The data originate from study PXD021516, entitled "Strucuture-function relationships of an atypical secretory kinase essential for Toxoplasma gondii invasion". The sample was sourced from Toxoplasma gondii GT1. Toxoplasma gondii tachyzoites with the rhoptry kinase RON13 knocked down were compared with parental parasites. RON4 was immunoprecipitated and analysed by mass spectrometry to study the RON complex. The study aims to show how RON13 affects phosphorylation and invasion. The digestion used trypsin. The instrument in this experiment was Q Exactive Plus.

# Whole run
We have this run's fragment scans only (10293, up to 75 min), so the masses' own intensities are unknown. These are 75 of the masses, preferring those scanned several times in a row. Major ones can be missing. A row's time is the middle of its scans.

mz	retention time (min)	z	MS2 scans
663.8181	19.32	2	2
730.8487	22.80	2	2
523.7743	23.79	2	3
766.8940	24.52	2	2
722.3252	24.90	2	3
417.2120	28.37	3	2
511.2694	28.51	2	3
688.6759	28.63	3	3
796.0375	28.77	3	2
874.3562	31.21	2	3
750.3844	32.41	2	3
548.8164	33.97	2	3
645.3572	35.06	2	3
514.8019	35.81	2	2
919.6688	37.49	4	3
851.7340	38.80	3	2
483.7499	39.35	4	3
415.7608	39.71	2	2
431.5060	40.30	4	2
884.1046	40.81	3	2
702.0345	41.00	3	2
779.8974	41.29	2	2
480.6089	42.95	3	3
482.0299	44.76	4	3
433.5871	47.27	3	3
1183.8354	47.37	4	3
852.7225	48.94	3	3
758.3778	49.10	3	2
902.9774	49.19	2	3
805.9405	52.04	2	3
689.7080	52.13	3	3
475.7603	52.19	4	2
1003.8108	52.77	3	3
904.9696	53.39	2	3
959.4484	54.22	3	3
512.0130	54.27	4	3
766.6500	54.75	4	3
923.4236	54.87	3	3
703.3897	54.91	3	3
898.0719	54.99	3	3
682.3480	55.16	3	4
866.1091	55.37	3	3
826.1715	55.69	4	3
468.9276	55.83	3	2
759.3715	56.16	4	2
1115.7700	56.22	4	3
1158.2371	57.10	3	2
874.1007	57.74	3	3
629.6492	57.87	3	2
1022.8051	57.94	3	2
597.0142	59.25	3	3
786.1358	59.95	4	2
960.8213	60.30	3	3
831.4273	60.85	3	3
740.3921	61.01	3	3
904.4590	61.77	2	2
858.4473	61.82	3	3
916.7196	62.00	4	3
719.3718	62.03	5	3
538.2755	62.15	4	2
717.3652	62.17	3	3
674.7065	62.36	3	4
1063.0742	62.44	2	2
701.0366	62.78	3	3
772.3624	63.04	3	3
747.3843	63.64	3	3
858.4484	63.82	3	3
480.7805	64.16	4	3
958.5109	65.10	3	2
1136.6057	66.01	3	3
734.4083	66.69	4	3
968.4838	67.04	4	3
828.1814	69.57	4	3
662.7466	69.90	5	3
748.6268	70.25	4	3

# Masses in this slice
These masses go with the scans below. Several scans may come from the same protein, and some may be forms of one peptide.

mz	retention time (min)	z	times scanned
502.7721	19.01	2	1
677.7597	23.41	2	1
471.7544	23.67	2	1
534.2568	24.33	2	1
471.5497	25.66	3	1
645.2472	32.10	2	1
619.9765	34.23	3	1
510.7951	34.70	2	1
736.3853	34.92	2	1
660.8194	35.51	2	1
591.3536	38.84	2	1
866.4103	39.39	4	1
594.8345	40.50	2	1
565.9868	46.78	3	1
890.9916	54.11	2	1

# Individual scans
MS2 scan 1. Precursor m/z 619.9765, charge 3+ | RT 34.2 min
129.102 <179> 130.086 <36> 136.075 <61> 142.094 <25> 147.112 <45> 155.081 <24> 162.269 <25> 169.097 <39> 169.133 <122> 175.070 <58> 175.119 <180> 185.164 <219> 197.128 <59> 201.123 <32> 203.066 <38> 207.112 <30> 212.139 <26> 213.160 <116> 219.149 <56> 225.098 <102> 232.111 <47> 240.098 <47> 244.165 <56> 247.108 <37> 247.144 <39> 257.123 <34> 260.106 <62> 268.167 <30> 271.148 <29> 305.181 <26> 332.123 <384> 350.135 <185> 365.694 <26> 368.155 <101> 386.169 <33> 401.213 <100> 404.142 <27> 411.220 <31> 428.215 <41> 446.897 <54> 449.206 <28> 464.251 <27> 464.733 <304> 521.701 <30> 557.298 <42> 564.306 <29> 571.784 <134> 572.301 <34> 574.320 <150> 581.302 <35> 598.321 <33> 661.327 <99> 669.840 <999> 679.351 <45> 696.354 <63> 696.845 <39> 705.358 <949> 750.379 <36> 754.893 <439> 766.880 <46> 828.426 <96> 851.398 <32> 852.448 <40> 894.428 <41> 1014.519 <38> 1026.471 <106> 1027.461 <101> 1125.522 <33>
Peaks accounted for: {"internal AP": 169.097, "internal PV-CO": 169.133, "a2": 175.070, "y1": 175.119, "internal PV": 197.128, "b2": 203.066, "internal FV-CO": 219.149, "internal FV": 247.144, "internal VAP": 268.167, "b3-H2O": 332.123, "b3": 350.135, "y3": 401.213, "internal PVVD": 411.220, "b4": 449.206, "y7^2": 464.733, "y9^2": 571.784, "y11-NH3^2": 661.327, "y11^2": 669.840, "y12-H2O^2": 696.354, "y12-NH3^2": 696.845, "y12^2": 705.358, "y13^2": 754.893, "y14^2": 828.426, "y9-NH3": 1125.522}
Match: DSFVAPVVDQNERPER (secure, 99%)
Source protein: SNARE domain-containing protein (TGGT1_204060, S7W3C9)

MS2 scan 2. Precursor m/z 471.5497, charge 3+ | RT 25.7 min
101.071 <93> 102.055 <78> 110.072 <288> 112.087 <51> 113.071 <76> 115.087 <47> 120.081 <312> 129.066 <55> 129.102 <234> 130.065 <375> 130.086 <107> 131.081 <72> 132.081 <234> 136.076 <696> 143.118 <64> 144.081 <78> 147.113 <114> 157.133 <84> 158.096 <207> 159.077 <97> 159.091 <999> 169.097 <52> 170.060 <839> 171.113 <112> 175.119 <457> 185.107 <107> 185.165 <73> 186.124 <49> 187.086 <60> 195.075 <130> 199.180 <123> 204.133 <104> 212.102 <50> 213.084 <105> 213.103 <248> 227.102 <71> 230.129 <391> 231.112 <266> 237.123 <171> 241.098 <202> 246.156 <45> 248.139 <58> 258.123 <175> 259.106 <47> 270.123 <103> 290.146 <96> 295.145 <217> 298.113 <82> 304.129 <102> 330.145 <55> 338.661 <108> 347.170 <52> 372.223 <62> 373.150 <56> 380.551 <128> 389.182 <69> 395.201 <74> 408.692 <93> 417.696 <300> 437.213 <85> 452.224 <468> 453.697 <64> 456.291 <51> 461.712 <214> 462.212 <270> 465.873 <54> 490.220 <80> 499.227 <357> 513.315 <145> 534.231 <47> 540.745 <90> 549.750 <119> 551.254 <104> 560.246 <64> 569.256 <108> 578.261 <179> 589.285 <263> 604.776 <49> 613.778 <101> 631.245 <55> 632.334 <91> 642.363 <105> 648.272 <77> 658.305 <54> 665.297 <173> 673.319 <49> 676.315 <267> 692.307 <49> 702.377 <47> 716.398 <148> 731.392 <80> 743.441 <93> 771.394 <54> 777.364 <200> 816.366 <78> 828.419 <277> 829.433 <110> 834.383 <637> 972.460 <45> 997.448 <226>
Peaks accounted for: {"internal AG-CO": 101.071, "immonium H": 110.072, "immonium R-NH3": 112.087, "internal AG": 129.066, "internal GT-CO": 131.081, "immonium Y": 136.076, "internal GT": 159.077, "immonium W": 159.091, "y1": 175.119, "a2": 230.129, "b2": 258.123, "y5^2": 295.145, "y6-NH3^2": 330.145, "y6^2": 338.661, "y7^2": 389.182, "y3": 395.201, "y8-H2O^2": 408.692, "y8^2": 417.696, "y4": 452.224, "precursor-NH3^3": 465.873, "y9-H2O^2": 490.220, "y9^2": 499.227, "y10-H2O^2": 540.745, "y10^2": 549.750, "y11-H2O^2": 569.256, "y11^2": 578.261, "y5": 589.285, "y12-H2O^2": 604.776, "y12^2": 613.778, "y6-H2O": 658.305, "y6": 676.315, "y7": 777.364, "y8-H2O": 816.366, "y8": 834.383, "y9": 997.448}
Match: WAGTYGTSHGGYR (secure, 99%)
Source protein: Dense granule protein GRA14 (TGGT1_239740, A0A125YJW1)

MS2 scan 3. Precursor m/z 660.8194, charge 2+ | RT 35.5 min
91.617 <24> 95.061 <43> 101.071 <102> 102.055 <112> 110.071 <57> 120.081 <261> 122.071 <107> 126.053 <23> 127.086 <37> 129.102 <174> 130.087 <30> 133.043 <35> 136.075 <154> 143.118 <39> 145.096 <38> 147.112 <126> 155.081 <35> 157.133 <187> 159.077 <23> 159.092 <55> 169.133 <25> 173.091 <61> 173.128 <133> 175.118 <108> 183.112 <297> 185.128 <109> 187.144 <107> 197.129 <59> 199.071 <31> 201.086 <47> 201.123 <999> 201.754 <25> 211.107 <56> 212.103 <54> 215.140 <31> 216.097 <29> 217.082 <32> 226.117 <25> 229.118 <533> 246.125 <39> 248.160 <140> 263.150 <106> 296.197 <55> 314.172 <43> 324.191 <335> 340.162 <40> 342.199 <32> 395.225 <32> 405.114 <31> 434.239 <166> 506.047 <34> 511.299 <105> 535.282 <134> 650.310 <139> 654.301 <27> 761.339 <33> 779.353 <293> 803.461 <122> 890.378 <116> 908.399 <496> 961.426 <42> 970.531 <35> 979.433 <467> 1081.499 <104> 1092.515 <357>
Peaks accounted for: {"a1": 102.055, "y1-H2O": 129.102, "y1-NH3": 130.087, "y1": 147.112, "internal LA-CO": 157.133, "immonium W": 159.092, "internal AE-CO": 173.091, "internal LA": 185.128, "internal DT-H2O": 199.071, "internal AE": 201.086, "a2": 201.123, "b2-H2O": 211.107, "internal DT": 217.082, "b2": 229.118, "y2": 248.160, "internal LAE": 314.172, "b3-H2O": 324.191, "b3": 342.199, "b4-H2O": 395.225, "y3": 434.239, "y4": 535.282, "y5": 650.310, "y6-H2O": 761.339, "y6": 779.353, "y7-H2O": 890.378, "y7": 908.399, "y8-H2O": 961.426, "y8": 979.433, "y9": 1092.515}
Match: EVLAEEDTWTK (secure, 99%)
Source protein: Putative rhoptry protein (TGGT1_315210, S7ULH8)

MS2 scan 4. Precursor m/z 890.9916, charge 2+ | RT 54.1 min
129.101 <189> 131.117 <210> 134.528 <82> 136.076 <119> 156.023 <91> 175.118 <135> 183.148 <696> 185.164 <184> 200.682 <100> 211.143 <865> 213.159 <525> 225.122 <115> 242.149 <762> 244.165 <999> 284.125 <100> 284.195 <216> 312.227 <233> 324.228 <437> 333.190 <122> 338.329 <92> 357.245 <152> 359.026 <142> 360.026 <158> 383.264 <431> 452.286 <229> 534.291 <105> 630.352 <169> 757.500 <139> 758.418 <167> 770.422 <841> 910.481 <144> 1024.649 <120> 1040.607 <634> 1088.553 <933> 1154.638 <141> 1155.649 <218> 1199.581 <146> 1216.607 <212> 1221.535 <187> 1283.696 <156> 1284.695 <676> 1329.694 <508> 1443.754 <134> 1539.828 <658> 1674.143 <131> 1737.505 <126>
Peaks accounted for: {"y1-H2O": 129.101, "internal PL-CO": 183.148, "internal PL": 211.143, "b2-NH3": 225.122, "b2": 242.149, "y2": 244.165, "internal PLL": 324.228, "y3": 357.245, "b4": 452.286, "y5": 630.352, "y7": 758.418, "y14^2": 770.422, "b8": 910.481, "y10": 1088.553, "y11-NH3": 1199.581, "y11": 1216.607, "y12": 1329.694, "y14": 1539.828}
Match: LQPLLQGC[Carbamidomethyl]LGAWSLPK (secure, 99%)
Source protein: Putative rhoptry protein (TGGT1_315210, S7ULH8)

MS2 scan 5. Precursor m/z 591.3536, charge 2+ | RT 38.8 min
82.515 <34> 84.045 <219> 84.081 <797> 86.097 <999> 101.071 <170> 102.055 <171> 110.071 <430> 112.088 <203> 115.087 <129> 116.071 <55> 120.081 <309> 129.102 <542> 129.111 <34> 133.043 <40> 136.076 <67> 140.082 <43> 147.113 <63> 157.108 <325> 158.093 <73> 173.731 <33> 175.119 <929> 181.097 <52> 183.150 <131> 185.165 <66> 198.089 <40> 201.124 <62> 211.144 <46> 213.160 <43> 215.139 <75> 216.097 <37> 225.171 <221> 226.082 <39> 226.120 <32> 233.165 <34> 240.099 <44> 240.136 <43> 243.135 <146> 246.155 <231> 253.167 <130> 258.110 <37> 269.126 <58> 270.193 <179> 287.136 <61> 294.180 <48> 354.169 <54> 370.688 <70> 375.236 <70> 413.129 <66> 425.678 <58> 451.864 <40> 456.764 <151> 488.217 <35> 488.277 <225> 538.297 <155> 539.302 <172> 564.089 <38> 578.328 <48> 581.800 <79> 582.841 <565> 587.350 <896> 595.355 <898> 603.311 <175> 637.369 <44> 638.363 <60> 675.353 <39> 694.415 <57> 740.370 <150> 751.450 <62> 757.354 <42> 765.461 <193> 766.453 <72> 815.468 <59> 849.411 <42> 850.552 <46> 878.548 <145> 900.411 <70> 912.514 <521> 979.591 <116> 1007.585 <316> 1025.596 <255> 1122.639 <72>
Peaks accounted for: {"immonium E-H2O": 84.045, "immonium L/I": 86.097, "immonium E": 102.055, "immonium R-NH3": 112.088, "y1-H2O": 157.108, "y1-NH3": 158.093, "y1": 175.119, "internal LP-CO": 183.150, "internal LP": 211.144, "internal LE-CO": 215.139, "internal LE": 243.135, "b2-NH3": 253.167, "b2": 270.193, "y2-NH3": 287.136, "y5^2": 294.180, "y8^2": 456.764, "y4": 488.277, "b5-NH3": 578.328, "precursor-NH3^2": 582.841, "y5": 587.350, "b5": 595.355, "b6": 694.415, "b7": 765.461, "y7": 815.468, "a8": 850.552, "b8": 878.548, "y8": 912.514, "a9": 979.591, "b9": 1007.585, "y9": 1025.596}
Match: RLPLDVALER (secure, 99%)
Source protein: Dense granule protein GRA14 (TGGT1_239740, A0A125YJW1)

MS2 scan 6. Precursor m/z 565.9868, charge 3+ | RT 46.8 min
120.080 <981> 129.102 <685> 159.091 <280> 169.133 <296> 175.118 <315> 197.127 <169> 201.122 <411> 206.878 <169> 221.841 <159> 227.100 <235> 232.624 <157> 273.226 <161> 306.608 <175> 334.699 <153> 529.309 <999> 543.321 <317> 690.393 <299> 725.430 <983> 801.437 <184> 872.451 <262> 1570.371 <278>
Peaks accounted for: {"immonium F": 120.080, "internal VP-CO": 169.133, "y1": 175.118, "internal VP": 197.127, "internal LS": 201.122, "y5": 529.309, "y7": 725.430, "b8": 872.451}
Match: KPADFEIAVPVPLSGR (probable, 90%)
Source protein: Aldehyde dehydrogenase (TGGT1_264000, S7UXI8)

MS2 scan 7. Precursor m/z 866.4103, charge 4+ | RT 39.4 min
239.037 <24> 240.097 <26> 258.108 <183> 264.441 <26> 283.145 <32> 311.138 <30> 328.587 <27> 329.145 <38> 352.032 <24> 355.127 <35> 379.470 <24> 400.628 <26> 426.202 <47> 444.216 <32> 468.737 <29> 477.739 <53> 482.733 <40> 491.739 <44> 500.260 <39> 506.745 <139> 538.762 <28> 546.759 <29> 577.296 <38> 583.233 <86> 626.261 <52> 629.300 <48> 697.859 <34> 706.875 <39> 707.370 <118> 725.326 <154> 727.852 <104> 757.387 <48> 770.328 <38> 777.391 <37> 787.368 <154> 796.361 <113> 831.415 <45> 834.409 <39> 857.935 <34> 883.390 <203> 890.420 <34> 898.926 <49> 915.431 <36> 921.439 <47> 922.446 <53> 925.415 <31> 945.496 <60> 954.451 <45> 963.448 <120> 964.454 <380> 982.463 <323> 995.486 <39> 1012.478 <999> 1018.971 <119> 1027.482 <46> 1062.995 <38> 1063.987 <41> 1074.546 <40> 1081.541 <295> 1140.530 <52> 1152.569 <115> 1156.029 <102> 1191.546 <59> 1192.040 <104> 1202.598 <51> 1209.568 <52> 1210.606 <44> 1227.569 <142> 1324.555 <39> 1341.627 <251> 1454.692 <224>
Peaks accounted for: {"internal QE-H2O": 240.097, "internal QE": 258.108, "internal EAQ": 329.145, "b9-H2O^2": 482.733, "b9^2": 491.739, "y4": 500.260, "y9^2": 506.745, "b5": 626.261, "y5": 629.300, "b6": 725.326, "y13^2": 727.852, "y7-NH3": 770.328, "y14^2": 777.391, "y7": 787.368, "b7": 796.361, "y15^2": 834.409, "b8": 883.390, "y16-NH3^2": 890.420, "y16^2": 898.926, "y8": 915.431, "y17-H2O^2": 954.451, "y17^2": 963.448, "b9-H2O": 964.454, "b9": 982.463, "y9": 1012.478, "y18-NH3^2": 1018.971, "y18^2": 1027.482, "y19^2": 1062.995, "b10": 1081.541, "y10": 1140.530, "b11": 1152.569, "y21^2": 1156.029, "y22^2": 1191.546, "y22^2+i": 1192.040, "y11-H2O": 1209.568, "y11": 1227.569, "y12": 1341.627, "y13": 1454.692}
Match: IMEDHVASVVAGEAQEENVINSQPQGTETSHR (secure, 99%)
Source protein: Dense granule protein GRA14 (TGGT1_239740, A0A125YJW1)

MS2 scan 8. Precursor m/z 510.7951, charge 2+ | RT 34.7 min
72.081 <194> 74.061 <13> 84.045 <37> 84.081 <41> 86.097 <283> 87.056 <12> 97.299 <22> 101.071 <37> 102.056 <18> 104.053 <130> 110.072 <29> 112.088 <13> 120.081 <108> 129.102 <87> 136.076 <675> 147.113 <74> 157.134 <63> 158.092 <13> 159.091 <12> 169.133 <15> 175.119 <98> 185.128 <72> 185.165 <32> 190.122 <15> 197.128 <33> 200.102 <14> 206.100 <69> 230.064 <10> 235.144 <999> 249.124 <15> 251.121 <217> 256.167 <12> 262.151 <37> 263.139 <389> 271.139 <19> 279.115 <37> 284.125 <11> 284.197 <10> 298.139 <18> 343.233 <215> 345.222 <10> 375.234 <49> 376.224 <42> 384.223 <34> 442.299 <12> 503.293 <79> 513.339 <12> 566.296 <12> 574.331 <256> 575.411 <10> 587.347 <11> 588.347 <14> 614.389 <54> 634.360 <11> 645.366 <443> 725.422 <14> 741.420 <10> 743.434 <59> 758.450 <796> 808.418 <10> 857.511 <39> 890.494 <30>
Peaks accounted for: {"immonium V": 72.081, "immonium Q-NH3": 84.045, "immonium L/I": 86.097, "immonium Q": 101.071, "immonium R-NH3": 112.088, "immonium Y": 136.076, "internal LA-CO": 157.134, "y1-NH3": 158.092, "y1": 175.119, "internal LA": 185.128, "internal AQ": 200.102, "a2": 235.144, "internal LAA": 256.167, "y2": 262.151, "b2": 263.139, "internal AAQ": 271.139, "internal VLA": 284.197, "y3": 375.234, "b3": 376.224, "internal LAAQ": 384.223, "y4": 503.293, "y5": 574.331, "y6": 645.366, "y7": 758.450, "y8": 857.511}
Match: YVLAAQLSR (secure, 99%)
Source protein: Dense granule protein GRA14 (TGGT1_239740, A0A125YJW1)
Probable second peptide in the scan: MFETAVPVK (2+, m/z 511.27): y1 147.113, b2 279.115, y3 343.233, y4 442.299, y5 513.339, y6 614.389, y7 743.434, y8 890.494

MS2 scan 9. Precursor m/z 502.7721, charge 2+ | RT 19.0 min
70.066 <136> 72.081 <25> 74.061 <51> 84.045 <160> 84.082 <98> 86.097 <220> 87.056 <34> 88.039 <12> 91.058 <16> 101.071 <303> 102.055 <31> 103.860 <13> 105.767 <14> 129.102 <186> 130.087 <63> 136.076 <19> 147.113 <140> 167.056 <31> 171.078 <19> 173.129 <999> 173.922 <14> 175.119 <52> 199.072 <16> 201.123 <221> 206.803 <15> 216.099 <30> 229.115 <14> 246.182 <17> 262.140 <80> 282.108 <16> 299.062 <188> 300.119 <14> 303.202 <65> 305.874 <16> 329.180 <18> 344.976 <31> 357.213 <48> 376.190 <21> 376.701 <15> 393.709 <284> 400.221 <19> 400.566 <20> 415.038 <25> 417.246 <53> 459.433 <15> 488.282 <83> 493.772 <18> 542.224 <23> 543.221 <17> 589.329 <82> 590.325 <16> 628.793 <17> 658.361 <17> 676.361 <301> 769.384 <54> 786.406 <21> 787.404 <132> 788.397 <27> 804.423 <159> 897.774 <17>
Peaks accounted for: {"immonium V": 72.081, "immonium T": 74.061, "immonium Q-NH3": 84.045, "immonium K-NH3": 84.082, "immonium L/I": 86.097, "immonium N": 87.056, "immonium Q": 101.071, "y1-H2O": 129.102, "y1-NH3": 130.087, "y1": 147.113, "a2": 173.129, "b2": 201.123, "internal QS": 216.099, "y2": 246.182, "y3": 303.202, "b3": 329.180, "y8-H2O^2": 393.709, "y4-NH3": 400.221, "y4": 417.246, "y5": 488.282, "precursor-H2O^2": 493.772, "y6": 589.329, "y7": 676.361, "y8-H2O": 786.406, "y8": 804.423}
Match: SLQSTANGVK (secure, 99%)
Source protein: Dense granule protein GRA14 (TGGT1_239740, A0A125YJW1)

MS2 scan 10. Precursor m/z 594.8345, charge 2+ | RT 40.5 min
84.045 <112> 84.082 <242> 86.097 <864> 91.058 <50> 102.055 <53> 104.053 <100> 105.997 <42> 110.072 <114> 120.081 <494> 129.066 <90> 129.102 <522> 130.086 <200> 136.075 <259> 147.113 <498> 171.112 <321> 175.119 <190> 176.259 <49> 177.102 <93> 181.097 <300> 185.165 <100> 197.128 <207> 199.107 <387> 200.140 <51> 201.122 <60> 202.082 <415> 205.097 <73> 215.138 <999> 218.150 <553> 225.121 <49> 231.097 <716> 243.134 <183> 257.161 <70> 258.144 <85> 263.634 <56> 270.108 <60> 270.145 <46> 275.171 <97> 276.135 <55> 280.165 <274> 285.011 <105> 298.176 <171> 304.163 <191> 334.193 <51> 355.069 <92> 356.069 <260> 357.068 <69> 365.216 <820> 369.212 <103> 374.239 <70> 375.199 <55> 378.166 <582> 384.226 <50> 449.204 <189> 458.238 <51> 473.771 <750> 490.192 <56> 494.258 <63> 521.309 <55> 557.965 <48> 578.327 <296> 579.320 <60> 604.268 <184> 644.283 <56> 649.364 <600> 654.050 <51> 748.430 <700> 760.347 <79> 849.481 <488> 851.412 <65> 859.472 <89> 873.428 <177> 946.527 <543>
Peaks accounted for: {"immonium E-H2O": 84.045, "immonium K-NH3": 84.082, "immonium L/I": 86.097, "a1": 102.055, "immonium F": 120.081, "internal AG": 129.066, "y1-H2O": 129.102, "y1-NH3": 130.086, "y1": 147.113, "internal VA": 171.112, "internal GF-CO": 177.102, "internal PT-H2O": 181.097, "internal PT": 199.107, "internal TV": 201.122, "internal GF": 205.097, "a2": 215.138, "b2-H2O": 225.121, "b2": 243.134, "y2-H2O": 257.161, "y2-NH3": 258.144, "y2": 275.171, "internal AGF": 276.135, "internal PTV-H2O": 280.165, "internal PTV": 298.176, "internal GFV": 304.163, "internal PTVA": 369.212, "y3": 374.239, "internal FVQ": 375.199, "y9^2": 473.771, "y4": 521.309, "y5": 578.327, "y6": 649.364, "y7": 748.430, "y8": 849.481, "y9": 946.527}
Match: EIPTVAGFVQK (secure, 99%)
Source protein: Dense granule protein GRA14 (TGGT1_239740, A0A125YJW1)

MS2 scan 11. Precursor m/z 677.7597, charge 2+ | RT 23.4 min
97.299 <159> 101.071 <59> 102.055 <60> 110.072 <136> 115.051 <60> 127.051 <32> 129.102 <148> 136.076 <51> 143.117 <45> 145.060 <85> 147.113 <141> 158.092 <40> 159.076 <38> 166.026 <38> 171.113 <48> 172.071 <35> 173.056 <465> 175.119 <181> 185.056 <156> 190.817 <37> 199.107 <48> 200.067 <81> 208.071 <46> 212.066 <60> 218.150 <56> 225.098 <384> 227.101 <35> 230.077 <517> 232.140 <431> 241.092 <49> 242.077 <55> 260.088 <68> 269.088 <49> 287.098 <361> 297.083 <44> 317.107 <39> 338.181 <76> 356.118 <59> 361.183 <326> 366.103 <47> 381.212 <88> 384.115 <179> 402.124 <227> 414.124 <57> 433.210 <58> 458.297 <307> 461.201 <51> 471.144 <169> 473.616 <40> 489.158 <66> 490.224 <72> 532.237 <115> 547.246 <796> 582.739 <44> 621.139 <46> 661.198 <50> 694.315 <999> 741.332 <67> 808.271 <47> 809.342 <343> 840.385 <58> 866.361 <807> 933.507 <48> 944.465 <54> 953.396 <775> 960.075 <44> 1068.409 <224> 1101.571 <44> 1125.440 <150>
Peaks accounted for: {"immonium E": 102.055, "internal GG": 115.051, "a2": 145.060, "y1-NH3": 158.092, "internal GGG": 172.071, "b2": 173.056, "y1": 175.119, "b3-H2O": 212.066, "b3": 230.077, "y2": 232.140, "internal GDS-H2O": 242.077, "internal GDS": 260.088, "b4-H2O": 269.088, "b4": 287.098, "internal GGDS": 317.107, "y3": 361.183, "b5-H2O": 384.115, "b5": 402.124, "b6-H2O": 471.144, "b6": 489.158, "y4": 490.224, "y5": 547.246, "b8": 661.198, "y6": 694.315, "b9": 808.271, "y7": 809.342, "y8": 866.361, "y9": 953.396, "y10": 1068.409, "y11": 1125.440}
Match: DGGGDSGDFGEEGR (secure, 99%)
Source protein: Dense granule protein GRA14 (TGGT1_239740, A0A125YJW1)

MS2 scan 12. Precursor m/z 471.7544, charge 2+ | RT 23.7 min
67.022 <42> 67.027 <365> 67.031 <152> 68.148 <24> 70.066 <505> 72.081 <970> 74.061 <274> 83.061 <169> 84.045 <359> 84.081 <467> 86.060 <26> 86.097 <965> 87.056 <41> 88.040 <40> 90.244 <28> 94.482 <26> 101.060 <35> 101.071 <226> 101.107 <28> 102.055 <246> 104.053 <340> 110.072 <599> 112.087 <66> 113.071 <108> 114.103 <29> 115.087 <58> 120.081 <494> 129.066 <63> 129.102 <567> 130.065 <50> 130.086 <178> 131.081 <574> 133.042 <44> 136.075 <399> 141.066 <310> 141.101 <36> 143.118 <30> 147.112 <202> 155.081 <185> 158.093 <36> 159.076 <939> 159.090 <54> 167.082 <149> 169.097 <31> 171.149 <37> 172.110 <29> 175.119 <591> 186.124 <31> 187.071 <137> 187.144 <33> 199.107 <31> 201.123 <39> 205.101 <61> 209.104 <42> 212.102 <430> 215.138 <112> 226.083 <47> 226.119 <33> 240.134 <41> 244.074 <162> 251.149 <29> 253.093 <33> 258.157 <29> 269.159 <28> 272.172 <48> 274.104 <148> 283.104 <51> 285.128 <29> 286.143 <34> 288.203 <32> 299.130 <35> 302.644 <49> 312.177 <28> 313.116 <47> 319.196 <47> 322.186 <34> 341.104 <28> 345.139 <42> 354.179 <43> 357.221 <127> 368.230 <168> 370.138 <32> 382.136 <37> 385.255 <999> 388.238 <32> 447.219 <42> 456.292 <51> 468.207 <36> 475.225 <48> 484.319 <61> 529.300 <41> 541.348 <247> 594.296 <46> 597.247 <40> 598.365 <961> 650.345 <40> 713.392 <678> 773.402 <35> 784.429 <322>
Peaks accounted for: {"immonium P": 70.066, "immonium V": 72.081, "immonium L/I": 86.097, "immonium D": 88.040, "immonium R-NH3": 112.087, "a2": 131.081, "b2-H2O": 141.066, "y1-NH3": 158.093, "b2": 159.076, "y1": 175.119, "internal AD": 187.071, "b3-H2O": 212.102, "internal SAD": 274.104, "y2": 288.203, "b4": 345.139, "y3-NH3": 368.230, "y3": 385.255, "y4": 484.319, "y5": 541.348, "y6": 598.365, "y7": 713.392, "y8": 784.429}
Match: ASADGGVPLR (secure, 99%)
Source protein: Putative rhoptry protein (TGGT1_315210, S7ULH8)

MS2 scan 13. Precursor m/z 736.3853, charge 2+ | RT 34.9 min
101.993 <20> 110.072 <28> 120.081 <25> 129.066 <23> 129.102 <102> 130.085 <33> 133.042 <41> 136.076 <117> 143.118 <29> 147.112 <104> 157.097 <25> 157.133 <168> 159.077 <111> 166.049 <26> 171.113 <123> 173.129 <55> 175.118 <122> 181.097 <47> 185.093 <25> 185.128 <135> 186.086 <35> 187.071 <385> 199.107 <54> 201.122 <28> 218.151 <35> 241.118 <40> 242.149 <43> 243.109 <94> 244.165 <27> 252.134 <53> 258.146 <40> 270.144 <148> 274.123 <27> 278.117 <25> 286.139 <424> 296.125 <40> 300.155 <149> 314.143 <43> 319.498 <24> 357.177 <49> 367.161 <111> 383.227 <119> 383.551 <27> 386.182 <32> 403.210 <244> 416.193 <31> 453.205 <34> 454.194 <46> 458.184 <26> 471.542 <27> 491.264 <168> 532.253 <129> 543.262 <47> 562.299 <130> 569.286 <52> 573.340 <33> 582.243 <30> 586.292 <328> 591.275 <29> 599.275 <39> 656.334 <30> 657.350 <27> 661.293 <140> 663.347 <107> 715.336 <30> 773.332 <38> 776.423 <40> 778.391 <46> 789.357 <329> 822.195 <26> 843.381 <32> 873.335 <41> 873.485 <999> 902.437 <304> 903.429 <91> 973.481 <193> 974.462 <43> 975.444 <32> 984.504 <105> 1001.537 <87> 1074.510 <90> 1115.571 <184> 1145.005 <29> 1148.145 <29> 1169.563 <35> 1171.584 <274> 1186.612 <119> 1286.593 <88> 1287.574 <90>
Peaks accounted for: {"y1-H2O": 129.102, "y1-NH3": 130.085, "immonium C(cam)": 133.042, "y1": 147.112, "a2": 159.077, "b2": 187.071, "y2-NH3": 201.122, "y2": 218.151, "internal AVA": 242.149, "a3": 258.146, "b3": 286.139, "internal ANQ": 314.143, "b4": 357.177, "internal PLTA": 383.227, "internal AC[Carbamidomethyl]IA": 416.193, "b5-H2O": 453.205, "b5-NH3": 454.194, "y4": 491.264, "internal PLTAC[Carbamidomethyl]": 543.262, "y5": 562.299, "b6-NH3": 582.243, "b6": 599.275, "y6": 663.347, "y7": 776.423, "y8": 873.485, "y9-NH3": 984.504, "y9": 1001.537, "y10": 1115.571, "y11": 1186.612}
Match: DAVANQPLTAC[Carbamidomethyl]IAK (secure, 99%)
Source protein: Uncharacterized protein (TGGT1_256840, S7W7Z5)

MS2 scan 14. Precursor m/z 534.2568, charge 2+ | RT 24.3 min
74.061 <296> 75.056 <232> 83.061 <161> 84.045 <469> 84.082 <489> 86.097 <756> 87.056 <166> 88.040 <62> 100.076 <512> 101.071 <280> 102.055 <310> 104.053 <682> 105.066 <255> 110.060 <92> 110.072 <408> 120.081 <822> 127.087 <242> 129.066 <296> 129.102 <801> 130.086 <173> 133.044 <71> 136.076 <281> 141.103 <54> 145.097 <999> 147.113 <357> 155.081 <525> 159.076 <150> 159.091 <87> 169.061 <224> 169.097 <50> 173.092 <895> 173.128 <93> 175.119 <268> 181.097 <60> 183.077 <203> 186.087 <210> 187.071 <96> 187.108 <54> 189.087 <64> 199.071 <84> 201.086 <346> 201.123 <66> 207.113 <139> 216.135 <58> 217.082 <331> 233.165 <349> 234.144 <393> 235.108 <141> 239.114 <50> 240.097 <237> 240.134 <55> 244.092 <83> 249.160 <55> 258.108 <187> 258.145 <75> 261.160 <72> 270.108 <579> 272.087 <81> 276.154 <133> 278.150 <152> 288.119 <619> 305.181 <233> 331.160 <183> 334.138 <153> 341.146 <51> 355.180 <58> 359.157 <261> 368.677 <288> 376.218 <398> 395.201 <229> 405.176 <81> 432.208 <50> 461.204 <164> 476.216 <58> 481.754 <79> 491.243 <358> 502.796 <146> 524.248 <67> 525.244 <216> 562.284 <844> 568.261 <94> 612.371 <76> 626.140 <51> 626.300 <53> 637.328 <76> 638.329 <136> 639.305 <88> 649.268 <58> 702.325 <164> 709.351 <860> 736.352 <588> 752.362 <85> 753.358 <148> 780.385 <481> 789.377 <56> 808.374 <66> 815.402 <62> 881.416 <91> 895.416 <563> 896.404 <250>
Peaks accounted for: {"immonium T": 74.061, "immonium K-NH3": 84.082, "immonium D": 88.040, "immonium F": 120.081, "y1-H2O": 129.102, "y1-NH3": 130.086, "a2": 145.097, "y1": 147.113, "b2-H2O": 155.081, "b2": 173.092, "y2-H2O": 216.135, "y2": 234.144, "internal ADA": 258.108, "b3-H2O": 270.108, "b3": 288.119, "y3": 305.181, "a4": 331.160, "internal DAF": 334.138, "b4-H2O": 341.146, "y7^2": 355.180, "b4": 359.157, "y4": 376.218, "internal DAFA": 405.176, "y5": 491.243, "precursor-H2O^2": 525.244, "y6": 562.284, "y7": 709.351, "y8": 780.385, "y9": 895.416}
Match: ATDAFADAASK (probable, 90%)
Source protein: Uncharacterized protein (TGGT1_256840, S7W7Z5)

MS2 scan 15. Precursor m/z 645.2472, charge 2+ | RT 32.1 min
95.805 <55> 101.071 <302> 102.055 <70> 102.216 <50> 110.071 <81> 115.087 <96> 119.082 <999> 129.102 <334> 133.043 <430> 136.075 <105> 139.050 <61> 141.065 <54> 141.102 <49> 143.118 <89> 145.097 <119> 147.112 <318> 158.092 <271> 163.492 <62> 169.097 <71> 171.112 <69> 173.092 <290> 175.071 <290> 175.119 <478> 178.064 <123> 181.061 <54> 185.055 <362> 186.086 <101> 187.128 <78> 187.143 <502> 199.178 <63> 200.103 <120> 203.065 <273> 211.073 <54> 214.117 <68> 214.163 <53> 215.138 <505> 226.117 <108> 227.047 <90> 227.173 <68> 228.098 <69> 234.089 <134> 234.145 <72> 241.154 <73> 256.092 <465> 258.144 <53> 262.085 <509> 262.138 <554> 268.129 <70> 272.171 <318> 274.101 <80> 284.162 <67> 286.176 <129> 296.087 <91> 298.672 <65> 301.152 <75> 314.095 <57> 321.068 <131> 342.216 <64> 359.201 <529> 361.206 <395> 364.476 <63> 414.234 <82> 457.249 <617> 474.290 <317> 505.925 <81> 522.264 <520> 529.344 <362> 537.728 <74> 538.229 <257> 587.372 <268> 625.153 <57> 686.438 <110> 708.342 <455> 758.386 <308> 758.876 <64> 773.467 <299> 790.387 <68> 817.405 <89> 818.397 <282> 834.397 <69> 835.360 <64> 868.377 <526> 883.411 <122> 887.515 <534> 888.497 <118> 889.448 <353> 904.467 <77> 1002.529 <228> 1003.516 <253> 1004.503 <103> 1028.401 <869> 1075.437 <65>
Peaks accounted for: {"immonium C(cam)": 133.043, "immonium Y": 136.075, "y1-NH3": 158.092, "y1": 175.119, "a2": 234.089, "b2": 262.085, "y2": 272.171, "y3": 359.201, "y4": 522.264, "y5": 708.342, "y6": 868.377, "y7": 1028.401}
Match: TC[Carbamidomethyl]C[Carbamidomethyl]C[Carbamidomethyl]WYSPR (secure, 99%)
Source protein: Putative rhoptry protein (TGGT1_315210, S7ULH8)

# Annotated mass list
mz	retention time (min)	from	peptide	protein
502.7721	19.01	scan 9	SLQSTANGVK	Dense granule protein GRA14 (A0A125YJW1)
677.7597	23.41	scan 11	DGGGDSGDFGEEGR	Dense granule protein GRA14 (A0A125YJW1)
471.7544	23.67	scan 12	ASADGGVPLR	Putative rhoptry protein (S7ULH8)
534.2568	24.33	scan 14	ATDAFADAASK	Uncharacterized protein (S7W7Z5)
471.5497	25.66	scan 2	WAGTYGTSHGGYR	Dense granule protein GRA14 (A0A125YJW1)
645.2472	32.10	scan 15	TC[Carbamidomethyl]C[Carbamidomethyl]C[Carbamidomethyl]WYSPR	Putative rhoptry protein (S7ULH8)
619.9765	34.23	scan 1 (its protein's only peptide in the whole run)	DSFVAPVVDQNERPER	SNARE domain-containing protein (S7W3C9) (rests on one peptide)
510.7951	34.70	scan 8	YVLAAQLSR	Dense granule protein GRA14 (A0A125YJW1)
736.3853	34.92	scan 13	DAVANQPLTAC[Carbamidomethyl]IAK	Uncharacterized protein (S7W7Z5)
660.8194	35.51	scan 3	EVLAEEDTWTK	Putative rhoptry protein (S7ULH8)
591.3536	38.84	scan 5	RLPLDVALER	Dense granule protein GRA14 (A0A125YJW1)
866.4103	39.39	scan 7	IMEDHVASVVAGEAQEENVINSQPQGTETSHR	Dense granule protein GRA14 (A0A125YJW1)
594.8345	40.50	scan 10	EIPTVAGFVQK	Dense granule protein GRA14 (A0A125YJW1)
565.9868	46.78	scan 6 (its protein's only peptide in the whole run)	KPADFEIAVPVPLSGR	Aldehyde dehydrogenase (S7UXI8) (rests on one peptide)
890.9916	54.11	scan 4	LQPLLQGC[Carbamidomethyl]LGAWSLPK	Putative rhoptry protein (S7ULH8)

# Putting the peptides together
- Scans 2, 5, 7, 8, 9, 10 and 11: 7 peptides of Dense granule protein GRA14 (TGGT1_239740, A0A125YJW1). These scans cover residues 90-99, 105-134, 232-263, 323-336 and 369-381 of its 408 residues.
- Scans 3, 4, 12 and 15: 4 peptides of Putative rhoptry protein (TGGT1_315210, S7ULH8). These scans cover residues 126-136, 369-384, 439-447 and 984-993 of its 1010 residues.
- Scans 13 and 14: 2 peptides of Uncharacterized protein (TGGT1_256840, S7W7Z5). These scans cover residues 386-396 and 570-583 of its 764 residues.